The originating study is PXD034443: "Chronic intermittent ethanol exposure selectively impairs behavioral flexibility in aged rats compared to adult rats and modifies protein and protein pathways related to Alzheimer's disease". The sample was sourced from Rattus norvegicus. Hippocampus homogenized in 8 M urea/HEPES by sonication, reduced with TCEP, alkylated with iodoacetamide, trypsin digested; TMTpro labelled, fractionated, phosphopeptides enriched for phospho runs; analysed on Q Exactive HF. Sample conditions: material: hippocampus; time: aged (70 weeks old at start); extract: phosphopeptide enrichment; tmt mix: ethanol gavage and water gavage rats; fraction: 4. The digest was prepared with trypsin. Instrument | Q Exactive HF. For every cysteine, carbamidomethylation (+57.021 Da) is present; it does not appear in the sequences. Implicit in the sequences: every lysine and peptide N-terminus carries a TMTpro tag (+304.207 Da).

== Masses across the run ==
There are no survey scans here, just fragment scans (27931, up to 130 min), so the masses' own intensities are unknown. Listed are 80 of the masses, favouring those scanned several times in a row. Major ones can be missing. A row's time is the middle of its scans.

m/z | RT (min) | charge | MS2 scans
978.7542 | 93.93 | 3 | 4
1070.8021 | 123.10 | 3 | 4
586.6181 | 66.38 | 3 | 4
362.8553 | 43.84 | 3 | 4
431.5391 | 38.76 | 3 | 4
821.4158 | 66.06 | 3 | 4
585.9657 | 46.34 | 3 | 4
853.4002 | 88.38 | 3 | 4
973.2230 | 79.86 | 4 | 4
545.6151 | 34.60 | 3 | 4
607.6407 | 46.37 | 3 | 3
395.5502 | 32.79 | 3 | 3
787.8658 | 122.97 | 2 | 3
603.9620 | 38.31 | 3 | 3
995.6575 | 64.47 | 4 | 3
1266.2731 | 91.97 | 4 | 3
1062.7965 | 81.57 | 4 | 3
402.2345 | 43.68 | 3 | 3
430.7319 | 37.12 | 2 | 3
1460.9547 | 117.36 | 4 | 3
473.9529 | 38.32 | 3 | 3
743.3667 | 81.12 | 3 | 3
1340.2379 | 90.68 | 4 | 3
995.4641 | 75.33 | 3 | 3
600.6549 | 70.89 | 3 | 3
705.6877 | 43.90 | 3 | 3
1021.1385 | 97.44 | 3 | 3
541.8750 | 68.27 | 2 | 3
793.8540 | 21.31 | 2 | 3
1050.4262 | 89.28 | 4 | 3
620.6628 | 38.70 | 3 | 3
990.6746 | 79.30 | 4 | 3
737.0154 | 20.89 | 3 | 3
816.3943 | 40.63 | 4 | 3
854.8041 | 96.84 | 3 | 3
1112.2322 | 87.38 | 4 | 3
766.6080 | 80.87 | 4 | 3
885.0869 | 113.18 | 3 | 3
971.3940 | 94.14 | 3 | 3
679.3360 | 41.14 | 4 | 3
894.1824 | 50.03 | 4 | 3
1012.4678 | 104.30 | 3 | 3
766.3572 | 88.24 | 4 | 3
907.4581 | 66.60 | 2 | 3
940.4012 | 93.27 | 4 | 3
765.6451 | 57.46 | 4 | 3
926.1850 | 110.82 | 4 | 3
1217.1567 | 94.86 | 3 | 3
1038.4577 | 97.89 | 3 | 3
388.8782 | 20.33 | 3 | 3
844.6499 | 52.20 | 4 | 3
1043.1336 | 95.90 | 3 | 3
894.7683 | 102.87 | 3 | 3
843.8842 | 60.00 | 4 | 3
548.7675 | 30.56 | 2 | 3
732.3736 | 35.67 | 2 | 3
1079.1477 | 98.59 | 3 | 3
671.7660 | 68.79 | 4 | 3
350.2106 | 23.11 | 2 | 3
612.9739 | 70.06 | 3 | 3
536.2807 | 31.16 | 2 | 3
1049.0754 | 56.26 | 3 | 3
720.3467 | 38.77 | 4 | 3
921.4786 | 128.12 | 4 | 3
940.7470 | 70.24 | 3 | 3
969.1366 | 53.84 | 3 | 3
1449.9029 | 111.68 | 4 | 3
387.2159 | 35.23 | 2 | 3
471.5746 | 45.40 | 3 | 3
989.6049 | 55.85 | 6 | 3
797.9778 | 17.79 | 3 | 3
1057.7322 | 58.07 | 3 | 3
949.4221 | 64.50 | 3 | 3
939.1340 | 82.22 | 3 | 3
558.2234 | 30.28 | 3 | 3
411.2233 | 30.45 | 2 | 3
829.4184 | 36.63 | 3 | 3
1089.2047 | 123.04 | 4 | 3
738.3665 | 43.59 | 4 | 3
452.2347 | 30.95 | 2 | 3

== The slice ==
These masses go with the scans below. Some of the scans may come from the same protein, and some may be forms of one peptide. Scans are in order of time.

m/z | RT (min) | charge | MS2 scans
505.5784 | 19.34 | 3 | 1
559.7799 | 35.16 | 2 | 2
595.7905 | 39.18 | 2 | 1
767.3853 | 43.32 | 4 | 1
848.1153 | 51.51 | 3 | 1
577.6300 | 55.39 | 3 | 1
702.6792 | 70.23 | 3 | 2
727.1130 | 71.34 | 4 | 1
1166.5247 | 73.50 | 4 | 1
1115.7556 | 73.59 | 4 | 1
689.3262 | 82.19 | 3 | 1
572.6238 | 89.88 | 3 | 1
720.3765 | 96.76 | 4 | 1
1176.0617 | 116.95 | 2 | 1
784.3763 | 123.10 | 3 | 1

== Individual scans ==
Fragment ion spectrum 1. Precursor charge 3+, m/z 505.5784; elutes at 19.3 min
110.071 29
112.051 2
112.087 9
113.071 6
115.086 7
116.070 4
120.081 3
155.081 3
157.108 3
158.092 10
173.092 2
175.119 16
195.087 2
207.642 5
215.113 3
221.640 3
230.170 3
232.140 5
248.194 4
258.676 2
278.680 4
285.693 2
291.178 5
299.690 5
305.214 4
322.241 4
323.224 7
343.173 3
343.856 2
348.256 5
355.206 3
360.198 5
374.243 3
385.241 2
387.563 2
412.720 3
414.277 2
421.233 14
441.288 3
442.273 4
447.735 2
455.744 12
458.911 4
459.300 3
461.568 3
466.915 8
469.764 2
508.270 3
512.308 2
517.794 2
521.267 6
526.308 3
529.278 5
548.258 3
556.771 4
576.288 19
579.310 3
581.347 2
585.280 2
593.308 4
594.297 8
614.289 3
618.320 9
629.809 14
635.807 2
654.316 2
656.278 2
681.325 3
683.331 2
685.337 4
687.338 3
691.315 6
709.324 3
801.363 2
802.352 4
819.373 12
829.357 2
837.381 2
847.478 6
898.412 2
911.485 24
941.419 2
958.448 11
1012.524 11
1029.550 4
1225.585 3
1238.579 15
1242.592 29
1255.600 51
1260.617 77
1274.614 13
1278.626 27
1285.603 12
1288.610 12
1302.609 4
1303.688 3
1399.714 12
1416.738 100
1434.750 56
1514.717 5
Likeliest peptide: HRQDS[Phospho]FQGR [99%]
Labelled peaks:
immonium H: 110.07
immonium R-NH3: 112.09
immonium F: 120.08
y1-H2O: 157.11
y1-NH3: 158.09
y1: 175.12
y2-NH3: 215.11
b1++: 221.64
y2: 232.14
b2-NH3++: 291.18
b2++: 299.69
cleaved tag: 305.21
y3-NH3: 343.17
b3-NH3++: 355.21
y3: 360.20
b4-NH3++: 412.72
a1: 414.28
b4++: 421.23
b1: 442.27
b5-H3PO4++: 455.74
b6-H3PO4++: 529.28
y5-H3PO4: 576.29
b2-NH3: 581.35
b7-H3PO4++: 593.31
y6-H3PO4: 691.32
y7-H3PO4: 819.37
precursor: 1514.72

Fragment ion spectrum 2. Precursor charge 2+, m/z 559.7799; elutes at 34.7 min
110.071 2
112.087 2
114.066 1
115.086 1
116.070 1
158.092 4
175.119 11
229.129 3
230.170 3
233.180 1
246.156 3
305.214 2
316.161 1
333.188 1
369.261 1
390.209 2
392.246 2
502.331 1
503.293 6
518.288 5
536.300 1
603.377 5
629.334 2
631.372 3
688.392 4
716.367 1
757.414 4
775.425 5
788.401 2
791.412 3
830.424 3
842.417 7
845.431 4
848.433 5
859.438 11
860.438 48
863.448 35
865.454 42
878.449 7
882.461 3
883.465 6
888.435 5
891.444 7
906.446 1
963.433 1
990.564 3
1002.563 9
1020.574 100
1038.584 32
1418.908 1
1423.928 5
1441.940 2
Likeliest peptide: SGS[Phospho]LGSAR [90%]
Labelled peaks:
immonium R-NH3: 112.09
y1-NH3: 158.09
y1: 175.12
y2-NH3: 229.13
y2: 246.16
cleaved tag: 305.21
y3-NH3: 316.16
y3: 333.19
y4: 390.21
b1: 392.25
y5: 503.29
b3-H3PO4: 518.29
y7-H3PO4: 629.33
b4-H3PO4: 631.37
b5-H3PO4: 688.39
b6-H3PO4: 775.43

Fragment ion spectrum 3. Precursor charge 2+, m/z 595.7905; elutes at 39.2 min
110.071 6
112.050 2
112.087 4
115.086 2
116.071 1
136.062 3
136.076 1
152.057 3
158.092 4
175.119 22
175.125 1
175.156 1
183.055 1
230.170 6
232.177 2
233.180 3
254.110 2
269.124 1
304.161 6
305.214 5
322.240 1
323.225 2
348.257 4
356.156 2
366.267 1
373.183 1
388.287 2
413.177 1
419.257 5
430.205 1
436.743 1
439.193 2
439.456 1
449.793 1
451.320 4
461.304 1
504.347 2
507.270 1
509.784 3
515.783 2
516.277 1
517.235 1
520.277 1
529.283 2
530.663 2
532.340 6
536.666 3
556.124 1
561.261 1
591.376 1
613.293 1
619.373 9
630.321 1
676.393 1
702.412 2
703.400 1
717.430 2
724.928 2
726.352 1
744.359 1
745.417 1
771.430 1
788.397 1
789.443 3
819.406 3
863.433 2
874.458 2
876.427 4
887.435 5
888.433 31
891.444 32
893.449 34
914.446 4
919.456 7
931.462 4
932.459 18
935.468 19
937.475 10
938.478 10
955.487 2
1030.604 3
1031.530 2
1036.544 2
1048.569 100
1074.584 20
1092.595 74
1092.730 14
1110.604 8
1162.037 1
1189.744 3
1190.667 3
Likeliest peptide: NLSTS[Phospho]ER [75%]; NLST[Phospho]SER [15%]
The doubt is over which residue is modified.
Labelled peaks (first sequence):
immonium R-NH3: 112.09
y1-NH3: 158.09
y1: 175.12
y2: 304.16
cleaved tag: 305.21
y3-H3PO4: 373.18
b1: 419.26
a2: 504.35
b2: 532.34
y5-H3PO4: 561.26
a3: 591.38
b3: 619.37
b4-H2O: 702.41
b4-NH3: 703.40
b5-H3PO4: 789.44

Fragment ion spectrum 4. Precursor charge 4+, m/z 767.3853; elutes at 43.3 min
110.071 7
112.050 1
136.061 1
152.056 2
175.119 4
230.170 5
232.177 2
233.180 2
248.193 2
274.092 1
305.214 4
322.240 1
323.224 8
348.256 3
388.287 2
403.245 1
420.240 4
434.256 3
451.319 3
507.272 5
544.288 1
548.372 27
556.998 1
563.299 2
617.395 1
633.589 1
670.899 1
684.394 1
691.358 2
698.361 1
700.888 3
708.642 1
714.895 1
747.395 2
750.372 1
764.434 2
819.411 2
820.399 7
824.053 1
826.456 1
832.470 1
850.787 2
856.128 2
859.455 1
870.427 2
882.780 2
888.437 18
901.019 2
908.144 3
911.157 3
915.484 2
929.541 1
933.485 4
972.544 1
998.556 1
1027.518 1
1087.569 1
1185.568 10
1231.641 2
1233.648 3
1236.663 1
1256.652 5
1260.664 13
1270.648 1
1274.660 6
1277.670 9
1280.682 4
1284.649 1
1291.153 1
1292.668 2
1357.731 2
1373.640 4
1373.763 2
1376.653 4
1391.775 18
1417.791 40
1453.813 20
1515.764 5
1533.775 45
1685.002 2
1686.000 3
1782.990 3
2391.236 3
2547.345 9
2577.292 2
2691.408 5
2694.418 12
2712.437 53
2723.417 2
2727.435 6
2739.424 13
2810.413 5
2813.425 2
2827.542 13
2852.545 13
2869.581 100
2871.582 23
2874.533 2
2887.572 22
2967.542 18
Likeliest peptide: unidentified

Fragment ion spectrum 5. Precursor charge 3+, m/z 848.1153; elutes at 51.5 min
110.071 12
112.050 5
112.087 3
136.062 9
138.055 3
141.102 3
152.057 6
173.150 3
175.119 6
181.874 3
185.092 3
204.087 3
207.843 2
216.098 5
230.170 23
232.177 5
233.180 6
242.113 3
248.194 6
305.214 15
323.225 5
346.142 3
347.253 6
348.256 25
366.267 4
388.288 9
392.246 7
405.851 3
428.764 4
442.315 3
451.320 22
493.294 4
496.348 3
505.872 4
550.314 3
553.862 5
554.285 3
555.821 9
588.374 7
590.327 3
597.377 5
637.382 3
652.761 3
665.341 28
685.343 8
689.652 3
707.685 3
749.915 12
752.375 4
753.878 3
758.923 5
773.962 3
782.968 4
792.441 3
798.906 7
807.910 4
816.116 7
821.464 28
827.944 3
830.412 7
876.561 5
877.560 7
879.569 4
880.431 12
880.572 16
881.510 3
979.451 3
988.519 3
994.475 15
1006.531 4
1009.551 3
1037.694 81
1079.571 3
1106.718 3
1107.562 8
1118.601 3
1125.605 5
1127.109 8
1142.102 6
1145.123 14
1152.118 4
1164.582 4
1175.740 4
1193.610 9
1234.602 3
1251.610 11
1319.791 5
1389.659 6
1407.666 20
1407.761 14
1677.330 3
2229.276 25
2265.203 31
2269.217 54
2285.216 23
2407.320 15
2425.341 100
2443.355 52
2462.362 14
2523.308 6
Likeliest peptide: STGDSQNLGSSS[Phospho]PGKK [99%]
Labelled peaks:
cleaved tag: 305.21
b1: 392.25
y2++: 442.32
y1: 451.32
b2: 493.29
b3: 550.31
y5-H3PO4++: 553.86
y6-H3PO4++: 597.38
b4: 665.34
b5: 752.38
y10-H3PO4++: 782.97
b6: 880.43
b7: 994.48
y4: 1037.69
a8: 1079.57
y5-H3PO4: 1106.72
b8: 1107.56
b9: 1164.58
b10: 1251.61
b12-H3PO4: 1407.67

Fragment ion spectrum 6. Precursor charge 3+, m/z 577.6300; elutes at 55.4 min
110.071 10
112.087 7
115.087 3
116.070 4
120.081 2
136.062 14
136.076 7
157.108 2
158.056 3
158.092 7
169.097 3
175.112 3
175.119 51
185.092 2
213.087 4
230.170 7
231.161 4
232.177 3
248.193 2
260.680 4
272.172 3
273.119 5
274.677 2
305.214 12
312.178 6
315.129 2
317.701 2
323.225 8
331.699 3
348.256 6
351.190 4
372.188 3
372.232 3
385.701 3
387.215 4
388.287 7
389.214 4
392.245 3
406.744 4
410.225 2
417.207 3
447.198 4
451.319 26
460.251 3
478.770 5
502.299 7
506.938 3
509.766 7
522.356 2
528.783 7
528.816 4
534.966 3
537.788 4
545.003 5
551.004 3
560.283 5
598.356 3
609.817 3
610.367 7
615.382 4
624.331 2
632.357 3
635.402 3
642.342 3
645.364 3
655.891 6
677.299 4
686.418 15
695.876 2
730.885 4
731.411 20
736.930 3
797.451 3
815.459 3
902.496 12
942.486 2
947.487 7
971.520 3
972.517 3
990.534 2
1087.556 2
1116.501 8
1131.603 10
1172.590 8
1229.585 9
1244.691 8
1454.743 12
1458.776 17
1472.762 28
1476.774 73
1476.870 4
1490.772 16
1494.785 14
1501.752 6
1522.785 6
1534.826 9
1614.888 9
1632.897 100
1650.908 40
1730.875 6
Likeliest peptide: RSNS[Phospho]SEALLVDR [95%]
Labelled peaks:
immonium R-NH3: 112.09
y1-H2O: 157.11
y1-NH3: 158.09
y1: 175.12
b1++: 231.16
y2-NH3: 273.12
b2++: 274.68
cleaved tag: 305.21
b3++: 331.70
y3-NH3: 372.19
y3: 389.21
y4: 502.30
b7-H3PO4++: 509.77
y5-NH3: 598.36
y5: 615.38
b3-NH3: 645.36
y6: 686.42
b4-H3PO4: 731.41
y7-H2O: 797.45
y7: 815.46
y8: 902.50
b6-H3PO4: 947.49
y9-H3PO4: 971.52
y9-H3PO4 M+1: 972.52
b7: 1116.50
b8-H3PO4: 1131.60
y11-H3PO4: 1172.59
b8: 1229.59
b9-H3PO4: 1244.69
b11-H3PO4: 1458.78
precursor: 1730.88

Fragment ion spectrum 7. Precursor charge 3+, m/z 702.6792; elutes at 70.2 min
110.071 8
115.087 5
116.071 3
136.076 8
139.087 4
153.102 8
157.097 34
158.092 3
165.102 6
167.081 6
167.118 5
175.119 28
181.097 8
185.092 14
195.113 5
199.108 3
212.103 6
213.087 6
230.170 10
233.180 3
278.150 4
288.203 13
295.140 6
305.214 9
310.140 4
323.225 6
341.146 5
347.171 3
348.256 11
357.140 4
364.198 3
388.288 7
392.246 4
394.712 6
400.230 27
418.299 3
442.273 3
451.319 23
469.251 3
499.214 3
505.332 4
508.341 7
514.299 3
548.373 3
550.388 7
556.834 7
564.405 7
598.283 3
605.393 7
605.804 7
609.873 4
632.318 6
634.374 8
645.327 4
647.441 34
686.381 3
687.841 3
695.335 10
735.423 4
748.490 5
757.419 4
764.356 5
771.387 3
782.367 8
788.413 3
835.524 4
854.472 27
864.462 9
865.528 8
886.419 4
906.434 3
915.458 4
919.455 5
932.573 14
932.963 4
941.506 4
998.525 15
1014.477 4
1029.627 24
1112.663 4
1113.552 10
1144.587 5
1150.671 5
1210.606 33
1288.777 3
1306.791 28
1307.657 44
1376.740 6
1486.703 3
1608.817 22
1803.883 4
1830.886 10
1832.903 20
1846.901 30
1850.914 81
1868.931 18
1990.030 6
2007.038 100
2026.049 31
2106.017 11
Likeliest peptide: SLETELQDRYS[Phospho]PQR [90%]
Labelled peaks:
immonium Y: 136.08
y1-NH3: 158.09
y1: 175.12
cleaved tag: 305.21
y5-NH3++: 357.14
b1: 392.25
y6-H3PO4++: 394.71
y3: 400.23
y4-H3PO4: 469.25
b2: 505.33
y5-H3PO4: 632.32
b3: 634.37
y11-H3PO4++: 687.84
b4: 735.42
y6-H3PO4: 788.41
b5: 864.46
y9-H3PO4: 1144.59
b9: 1376.74
b11-H3PO4: 1608.82
precursor: 2106.02

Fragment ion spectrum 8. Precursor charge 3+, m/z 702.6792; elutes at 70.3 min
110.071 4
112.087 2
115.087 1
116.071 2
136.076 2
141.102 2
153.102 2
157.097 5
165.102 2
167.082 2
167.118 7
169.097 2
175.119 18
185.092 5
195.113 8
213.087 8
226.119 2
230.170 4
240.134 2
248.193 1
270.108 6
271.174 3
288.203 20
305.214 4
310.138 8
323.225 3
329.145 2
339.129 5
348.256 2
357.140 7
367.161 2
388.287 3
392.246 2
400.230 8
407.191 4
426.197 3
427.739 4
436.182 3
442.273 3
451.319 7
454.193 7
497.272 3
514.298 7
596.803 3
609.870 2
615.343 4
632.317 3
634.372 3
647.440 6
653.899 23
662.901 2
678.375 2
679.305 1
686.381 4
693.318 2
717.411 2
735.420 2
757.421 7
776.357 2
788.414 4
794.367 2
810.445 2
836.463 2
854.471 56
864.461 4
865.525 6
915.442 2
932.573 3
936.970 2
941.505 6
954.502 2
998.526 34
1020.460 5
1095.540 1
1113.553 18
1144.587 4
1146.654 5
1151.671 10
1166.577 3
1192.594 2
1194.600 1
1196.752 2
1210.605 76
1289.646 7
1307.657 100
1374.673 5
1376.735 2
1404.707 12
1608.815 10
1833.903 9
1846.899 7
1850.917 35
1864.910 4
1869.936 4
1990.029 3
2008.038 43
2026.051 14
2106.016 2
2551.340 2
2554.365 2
Same precursor as scan 7 and at about the same time. Shared peaks include scan 7's b1, b3, b4, b5, b9, y1 and y3.
Likeliest peptide: SLETELQDRYS[Phospho]PQR [90%]
Labelled peaks:
immonium R-NH3: 112.09
immonium Y: 136.08
y1: 175.12
cleaved tag: 305.21
b1: 392.25
y3: 400.23
y5-H3PO4: 632.32
b3: 634.37
b4-H2O: 717.41
b4: 735.42
y6-H3PO4: 788.41
a5: 836.46
b5: 864.46
y9-H3PO4: 1144.59
y11-H3PO4: 1374.67
b9: 1376.74
b11-H3PO4: 1608.82
precursor: 2106.02

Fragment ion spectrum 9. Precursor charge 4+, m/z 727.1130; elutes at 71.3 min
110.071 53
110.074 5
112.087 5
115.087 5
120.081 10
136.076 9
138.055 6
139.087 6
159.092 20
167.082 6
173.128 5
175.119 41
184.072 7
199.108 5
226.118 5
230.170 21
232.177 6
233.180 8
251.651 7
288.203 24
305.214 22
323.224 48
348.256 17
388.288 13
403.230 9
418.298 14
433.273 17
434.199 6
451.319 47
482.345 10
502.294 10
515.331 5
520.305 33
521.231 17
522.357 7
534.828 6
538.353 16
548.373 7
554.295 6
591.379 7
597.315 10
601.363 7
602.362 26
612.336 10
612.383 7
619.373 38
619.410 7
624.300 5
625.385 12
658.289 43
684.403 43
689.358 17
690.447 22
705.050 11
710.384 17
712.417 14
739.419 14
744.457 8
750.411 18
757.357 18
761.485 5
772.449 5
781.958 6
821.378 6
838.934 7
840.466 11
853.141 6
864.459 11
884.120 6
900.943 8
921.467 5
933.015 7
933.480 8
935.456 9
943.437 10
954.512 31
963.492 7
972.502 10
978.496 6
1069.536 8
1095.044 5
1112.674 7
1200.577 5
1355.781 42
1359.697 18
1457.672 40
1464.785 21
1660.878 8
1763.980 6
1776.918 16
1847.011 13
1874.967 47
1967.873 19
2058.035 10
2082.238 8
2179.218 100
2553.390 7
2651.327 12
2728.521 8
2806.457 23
Likeliest peptide: LLKQES[Phospho]SGENSTWVHSGSDR [50%]; LLKQESS[Phospho]GENSTWVHSGSDR [40%]
The doubt is over which residue is modified.
Labelled peaks (first sequence):
immonium H: 110.07
immonium R-NH3: 112.09
immonium W: 159.09
y1: 175.12
cleaved tag: 305.21
b1: 418.30
y4: 434.20
b3++: 482.35
y5: 521.23
y6: 658.29
y7: 757.36
b9-H3PO4++: 781.96
b12-H3PO4++: 933.02
y8: 943.44
b9: 1660.88
b11-H3PO4: 1763.98

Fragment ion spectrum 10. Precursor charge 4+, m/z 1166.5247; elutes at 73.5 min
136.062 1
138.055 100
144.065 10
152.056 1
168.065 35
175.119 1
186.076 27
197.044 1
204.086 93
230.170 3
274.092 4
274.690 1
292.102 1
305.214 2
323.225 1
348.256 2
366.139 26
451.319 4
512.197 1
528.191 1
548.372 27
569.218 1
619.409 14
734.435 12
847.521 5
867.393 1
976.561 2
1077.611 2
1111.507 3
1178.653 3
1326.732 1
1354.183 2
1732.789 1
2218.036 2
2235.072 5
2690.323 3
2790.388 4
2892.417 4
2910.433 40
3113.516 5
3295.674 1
Likeliest peptide: GTNESDASSTQFTTEIDAPK with an N-glycan of about 1956 Da, composition not settled [90%]
Labelled peaks:
HexNAc fragment: 138.06
HexNAc fragment: 144.07
HexNAc-2H2O: 168.07
HexNAc-H2O: 186.08
HexNAc: 204.09
y2++: 274.69
cleaved tag: 305.21
HexHexNAc: 366.14
y1: 451.32
HexHexNAcFuc: 512.20
Hex2HexNAc: 528.19
y2: 548.37
y3: 619.41
y4: 734.44
y5: 847.52
y6: 976.56
y7: 1077.61
y8: 1178.65
Y0++: 1354.18
Y1: 2910.43
Y2: 3113.52

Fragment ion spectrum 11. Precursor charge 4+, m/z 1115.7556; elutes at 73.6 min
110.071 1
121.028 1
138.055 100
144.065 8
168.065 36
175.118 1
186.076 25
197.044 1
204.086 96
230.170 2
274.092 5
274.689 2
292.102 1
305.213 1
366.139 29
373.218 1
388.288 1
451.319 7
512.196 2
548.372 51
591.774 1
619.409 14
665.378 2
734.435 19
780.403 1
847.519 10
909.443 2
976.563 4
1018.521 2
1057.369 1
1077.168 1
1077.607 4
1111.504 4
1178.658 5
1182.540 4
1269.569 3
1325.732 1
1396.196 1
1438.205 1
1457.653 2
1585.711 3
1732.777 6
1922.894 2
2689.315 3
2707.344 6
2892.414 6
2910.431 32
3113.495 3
Likeliest peptide: GTNESDASSTQFTTEIDAPK, glycosylated (about 1753 Da of glycan, composition uncertain) [90%]
Labelled peaks:
HexNAc fragment: 138.06
HexNAc fragment: 144.07
HexNAc-2H2O: 168.07
HexNAc-H2O: 186.08
HexNAc: 204.09
y2++: 274.69
cleaved tag: 305.21
HexHexNAc: 366.14
y1: 451.32
HexHexNAcFuc: 512.20
y2: 548.37
y3: 619.41
y4: 734.44
y5: 847.52
y6: 976.56
y7: 1077.61
y8: 1178.66
y9: 1325.73
Y0: 2707.34
Y1: 2910.43
Y2: 3113.50

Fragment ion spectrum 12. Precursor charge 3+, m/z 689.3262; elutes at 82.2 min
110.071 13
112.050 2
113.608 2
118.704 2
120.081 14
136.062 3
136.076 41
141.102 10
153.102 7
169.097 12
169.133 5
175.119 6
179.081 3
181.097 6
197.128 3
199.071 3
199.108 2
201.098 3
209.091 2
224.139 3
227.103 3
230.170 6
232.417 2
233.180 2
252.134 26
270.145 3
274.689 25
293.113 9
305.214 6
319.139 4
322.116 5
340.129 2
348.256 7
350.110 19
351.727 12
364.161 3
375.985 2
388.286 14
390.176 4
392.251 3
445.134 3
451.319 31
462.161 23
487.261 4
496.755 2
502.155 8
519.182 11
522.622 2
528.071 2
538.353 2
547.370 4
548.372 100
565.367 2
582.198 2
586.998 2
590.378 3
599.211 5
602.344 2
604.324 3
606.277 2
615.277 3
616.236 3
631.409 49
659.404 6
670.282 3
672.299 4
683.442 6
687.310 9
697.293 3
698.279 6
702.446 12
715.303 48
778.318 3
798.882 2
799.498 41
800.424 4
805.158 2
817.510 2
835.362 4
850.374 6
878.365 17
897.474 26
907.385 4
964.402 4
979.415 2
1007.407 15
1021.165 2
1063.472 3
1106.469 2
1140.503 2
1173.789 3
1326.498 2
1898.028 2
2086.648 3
Likeliest peptide: no peptide assigned

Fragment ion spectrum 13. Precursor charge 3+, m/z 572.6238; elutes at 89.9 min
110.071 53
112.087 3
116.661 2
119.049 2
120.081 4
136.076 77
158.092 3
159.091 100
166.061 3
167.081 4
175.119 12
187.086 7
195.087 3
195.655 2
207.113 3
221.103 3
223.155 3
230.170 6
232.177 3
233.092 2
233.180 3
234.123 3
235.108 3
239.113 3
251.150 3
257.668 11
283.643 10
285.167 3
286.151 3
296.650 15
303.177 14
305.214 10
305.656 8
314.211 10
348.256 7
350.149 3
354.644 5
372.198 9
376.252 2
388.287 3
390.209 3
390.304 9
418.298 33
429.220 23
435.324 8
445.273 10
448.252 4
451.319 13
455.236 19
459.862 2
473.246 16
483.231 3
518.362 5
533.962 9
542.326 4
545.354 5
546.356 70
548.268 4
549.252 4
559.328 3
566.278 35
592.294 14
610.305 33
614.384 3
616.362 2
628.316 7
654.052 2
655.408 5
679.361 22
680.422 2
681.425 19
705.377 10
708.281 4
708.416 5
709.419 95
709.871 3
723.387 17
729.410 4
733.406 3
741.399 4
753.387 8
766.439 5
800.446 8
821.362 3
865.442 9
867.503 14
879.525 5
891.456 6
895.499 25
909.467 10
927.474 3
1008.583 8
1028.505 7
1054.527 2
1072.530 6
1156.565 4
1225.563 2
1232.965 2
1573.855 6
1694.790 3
Likeliest peptide: LQYWLHTS[Phospho]QR [60%]; LQYWLHT[Phospho]SQR [35%]
The doubt is over which residue is modified.
Labelled peaks (first sequence):
immonium H: 110.07
immonium R-NH3: 112.09
immonium Y: 136.08
y1-NH3: 158.09
immonium W: 159.09
y1: 175.12
int HT-H2O: 221.10
int LH-CO: 223.16
int HT: 239.11
int LH: 251.15
y2-H2O: 285.17
y2-NH3: 286.15
y2: 303.18
cleaved tag: 305.21
y5-H3PO4++: 305.66
int YW: 350.15
y5++: 354.64
y3-H3PO4: 372.20
a1: 390.30
b1: 418.30
y7-H3PO4++: 455.24
y4-H3PO4: 473.25
a2: 518.36
b2: 546.36
y5-H3PO4: 610.31
a3: 681.43
y5: 708.28
b3: 709.42
y6-H3PO4: 723.39
y6: 821.36
a4: 867.50
b4: 895.50
y7-H3PO4: 909.47
b5: 1008.58
y8-H3PO4: 1072.53

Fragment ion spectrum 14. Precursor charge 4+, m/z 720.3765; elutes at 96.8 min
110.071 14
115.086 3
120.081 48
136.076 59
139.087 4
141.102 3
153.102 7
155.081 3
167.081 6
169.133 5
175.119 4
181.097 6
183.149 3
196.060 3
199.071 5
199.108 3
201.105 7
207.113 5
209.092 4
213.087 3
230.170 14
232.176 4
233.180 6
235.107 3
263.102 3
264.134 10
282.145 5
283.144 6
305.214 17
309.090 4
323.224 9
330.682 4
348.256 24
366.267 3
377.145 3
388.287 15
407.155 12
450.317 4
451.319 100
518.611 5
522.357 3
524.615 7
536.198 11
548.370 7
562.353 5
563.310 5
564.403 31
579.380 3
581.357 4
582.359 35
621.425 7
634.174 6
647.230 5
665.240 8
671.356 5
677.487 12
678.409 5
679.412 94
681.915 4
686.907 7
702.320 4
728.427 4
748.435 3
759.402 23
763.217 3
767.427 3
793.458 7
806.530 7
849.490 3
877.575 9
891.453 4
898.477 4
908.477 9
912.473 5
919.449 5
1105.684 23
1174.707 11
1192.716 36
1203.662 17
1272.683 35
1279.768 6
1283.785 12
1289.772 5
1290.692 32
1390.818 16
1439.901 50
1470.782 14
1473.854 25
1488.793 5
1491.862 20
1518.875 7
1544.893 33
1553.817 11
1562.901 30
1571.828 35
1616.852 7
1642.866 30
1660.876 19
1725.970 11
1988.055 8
Likeliest peptide: KAS[Phospho]LDSPTTAYFDNPMK [90%]; KASLDS[Phospho]PTTAYFDNPMK [10%]
The doubt is over which residue is modified.
Labelled peaks (first sequence):
immonium F: 120.08
immonium Y: 136.08
int PT-H2O: 181.10
int PT: 199.11
int AY-CO: 207.11
int AY: 235.11
int FD: 263.10
cleaved tag: 305.21
int FDN: 377.15
y1: 451.32
y2: 582.36
y3: 679.41
y4: 793.46
b3-H3PO4: 877.58
y5-NH3: 891.45
y5: 908.48
b11++: 912.47
b5-H3PO4: 1105.68
b6-H3PO4: 1192.72
b5: 1203.66
b6-H2O: 1272.68
b7-H3PO4: 1289.77
b6: 1290.69
b8-H3PO4: 1390.82
b8-H2O: 1470.78
b8: 1488.79
b9-H3PO4: 1491.86
b10-H3PO4: 1562.90
b9-H2O: 1571.83
b10-H2O: 1642.87
b10: 1660.88
b11-H3PO4: 1725.97
b13-H3PO4: 1988.06

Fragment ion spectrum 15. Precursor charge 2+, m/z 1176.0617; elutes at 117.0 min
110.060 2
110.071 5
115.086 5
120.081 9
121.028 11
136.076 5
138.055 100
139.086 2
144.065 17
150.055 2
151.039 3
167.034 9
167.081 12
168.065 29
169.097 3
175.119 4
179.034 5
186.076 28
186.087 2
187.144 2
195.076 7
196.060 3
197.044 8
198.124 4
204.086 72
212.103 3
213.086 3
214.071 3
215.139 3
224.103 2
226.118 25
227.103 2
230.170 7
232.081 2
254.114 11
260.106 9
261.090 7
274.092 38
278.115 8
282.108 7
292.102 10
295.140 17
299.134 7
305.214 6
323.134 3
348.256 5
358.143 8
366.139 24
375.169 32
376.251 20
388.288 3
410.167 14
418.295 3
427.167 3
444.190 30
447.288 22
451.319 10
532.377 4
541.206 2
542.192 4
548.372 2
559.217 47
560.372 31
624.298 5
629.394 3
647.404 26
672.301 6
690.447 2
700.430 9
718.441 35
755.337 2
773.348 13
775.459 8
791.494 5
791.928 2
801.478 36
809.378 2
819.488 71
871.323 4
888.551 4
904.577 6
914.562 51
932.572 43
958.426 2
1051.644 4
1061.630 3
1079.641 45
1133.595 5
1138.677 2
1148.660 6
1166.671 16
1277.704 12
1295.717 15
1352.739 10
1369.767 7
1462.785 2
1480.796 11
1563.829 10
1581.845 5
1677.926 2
Likeliest peptide: AALSATIFSEGQTLDS[Phospho]PQM [99%]
Labelled peaks:
immonium F: 120.08
int GQ: 186.09
int TI-CO: 187.14
int PQ-CO: 198.12
int TI: 215.14
int PQ: 226.12
y2-H2O: 260.11
y2-NH3: 261.09
y2: 278.12
cleaved tag: 305.21
a1: 348.26
y3-NH3: 358.14
y3: 375.17
b1: 376.25
y4-H3PO4: 444.19
b2: 447.29
a3: 532.38
y5-H3PO4: 559.22
b3: 560.37
b4-H2O: 629.39
b4: 647.40
y6-H3PO4: 672.30
a5: 690.45
b5-H2O: 700.43
b5: 718.44
y7-H3PO4: 773.35
a6: 791.49
b6-H2O: 801.48
b6: 819.49
y7: 871.32
a7: 904.58
b7-H2O: 914.56
b7: 932.57
y9-H3PO4: 958.43
a8: 1051.64
b8-H2O: 1061.63
b8: 1079.64
a9: 1138.68
b9-H2O: 1148.66
b9: 1166.67
b10-H2O: 1277.70
b10: 1295.72
b11: 1352.74
b12-H2O: 1462.79
b12: 1480.80
b13-H2O: 1563.83
b13: 1581.85

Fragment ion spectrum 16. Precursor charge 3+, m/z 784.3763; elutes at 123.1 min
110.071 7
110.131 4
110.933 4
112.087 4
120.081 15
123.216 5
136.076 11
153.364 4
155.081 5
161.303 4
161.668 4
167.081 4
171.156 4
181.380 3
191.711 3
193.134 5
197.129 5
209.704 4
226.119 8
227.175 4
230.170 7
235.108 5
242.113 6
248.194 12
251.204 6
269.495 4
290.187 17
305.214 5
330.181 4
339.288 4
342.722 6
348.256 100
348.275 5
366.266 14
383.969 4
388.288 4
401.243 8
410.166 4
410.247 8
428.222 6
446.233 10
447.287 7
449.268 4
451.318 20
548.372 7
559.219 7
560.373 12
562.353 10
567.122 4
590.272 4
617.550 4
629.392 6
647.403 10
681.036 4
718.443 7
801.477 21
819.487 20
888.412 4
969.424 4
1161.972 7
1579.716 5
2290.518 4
Same neutral mass as scan 15, in a different charge state, but 6 min later. The peaks in common include scan 15's b2, b3, b4, b5 and b6.
Likeliest peptide: AALSATIFSEGQTLDS[Phospho]PQM [85%]
Labelled peaks:
immonium F: 120.08
int PQ: 226.12
int FS: 235.11
cleaved tag: 305.21
a1: 348.26
b2: 447.29
y5-H3PO4: 559.22
b3: 560.37
b4-H2O: 629.39
b4: 647.40
b5: 718.44
b6-H2O: 801.48
b6: 819.49

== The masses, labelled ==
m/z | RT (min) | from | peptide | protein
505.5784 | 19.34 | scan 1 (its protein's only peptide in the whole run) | HRQDS[Phospho]FQGR | Phactr3 (rests on one peptide)
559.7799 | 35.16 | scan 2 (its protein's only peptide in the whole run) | SGS[Phospho]LGSAR | Dennd4b (rests on one peptide)
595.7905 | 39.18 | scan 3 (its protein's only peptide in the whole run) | NLSTS[Phospho]ER (site uncertain) | Gjc3 (rests on one peptide)
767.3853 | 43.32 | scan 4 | not assigned | -
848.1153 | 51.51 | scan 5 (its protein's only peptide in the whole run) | STGDSQNLGSSS[Phospho]PGKK | Gas7 (rests on one peptide)
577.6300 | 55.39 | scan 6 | RSNS[Phospho]SEALLVDR | Ccdc120
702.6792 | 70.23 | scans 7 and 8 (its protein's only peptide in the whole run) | SLETELQDRYS[Phospho]PQR | RIKEN cDNA A630001G21 gene like (D4ACI5) (rests on one peptide)
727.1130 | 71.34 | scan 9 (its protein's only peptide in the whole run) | LLKQES[Phospho]SGENSTWVHSGSDR (site uncertain) | Cir1 (rests on one peptide)
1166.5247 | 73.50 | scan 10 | GTNESDASSTQFTTEIDAPK, glycosylated (about 1956 Da of glycan, composition uncertain) | Tnr
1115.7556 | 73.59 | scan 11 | GTNESDASSTQFTTEIDAPK, glycosylated (about 1753 Da of glycan, composition uncertain) | Tnr
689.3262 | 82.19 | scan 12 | not assigned | -
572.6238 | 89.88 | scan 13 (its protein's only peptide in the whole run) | LQYWLHTS[Phospho]QR (site uncertain) | Grin3a (rests on one peptide)
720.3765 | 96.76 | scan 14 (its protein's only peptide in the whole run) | KAS[Phospho]LDSPTTAYFDNPMK (site uncertain) | Crybg3 (rests on one peptide)
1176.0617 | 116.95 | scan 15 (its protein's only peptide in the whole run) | AALSATIFSEGQTLDS[Phospho]PQM | Mri1 (rests on one peptide)
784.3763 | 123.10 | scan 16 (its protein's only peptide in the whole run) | AALSATIFSEGQTLDS[Phospho]PQM | Mri1 (rests on one peptide)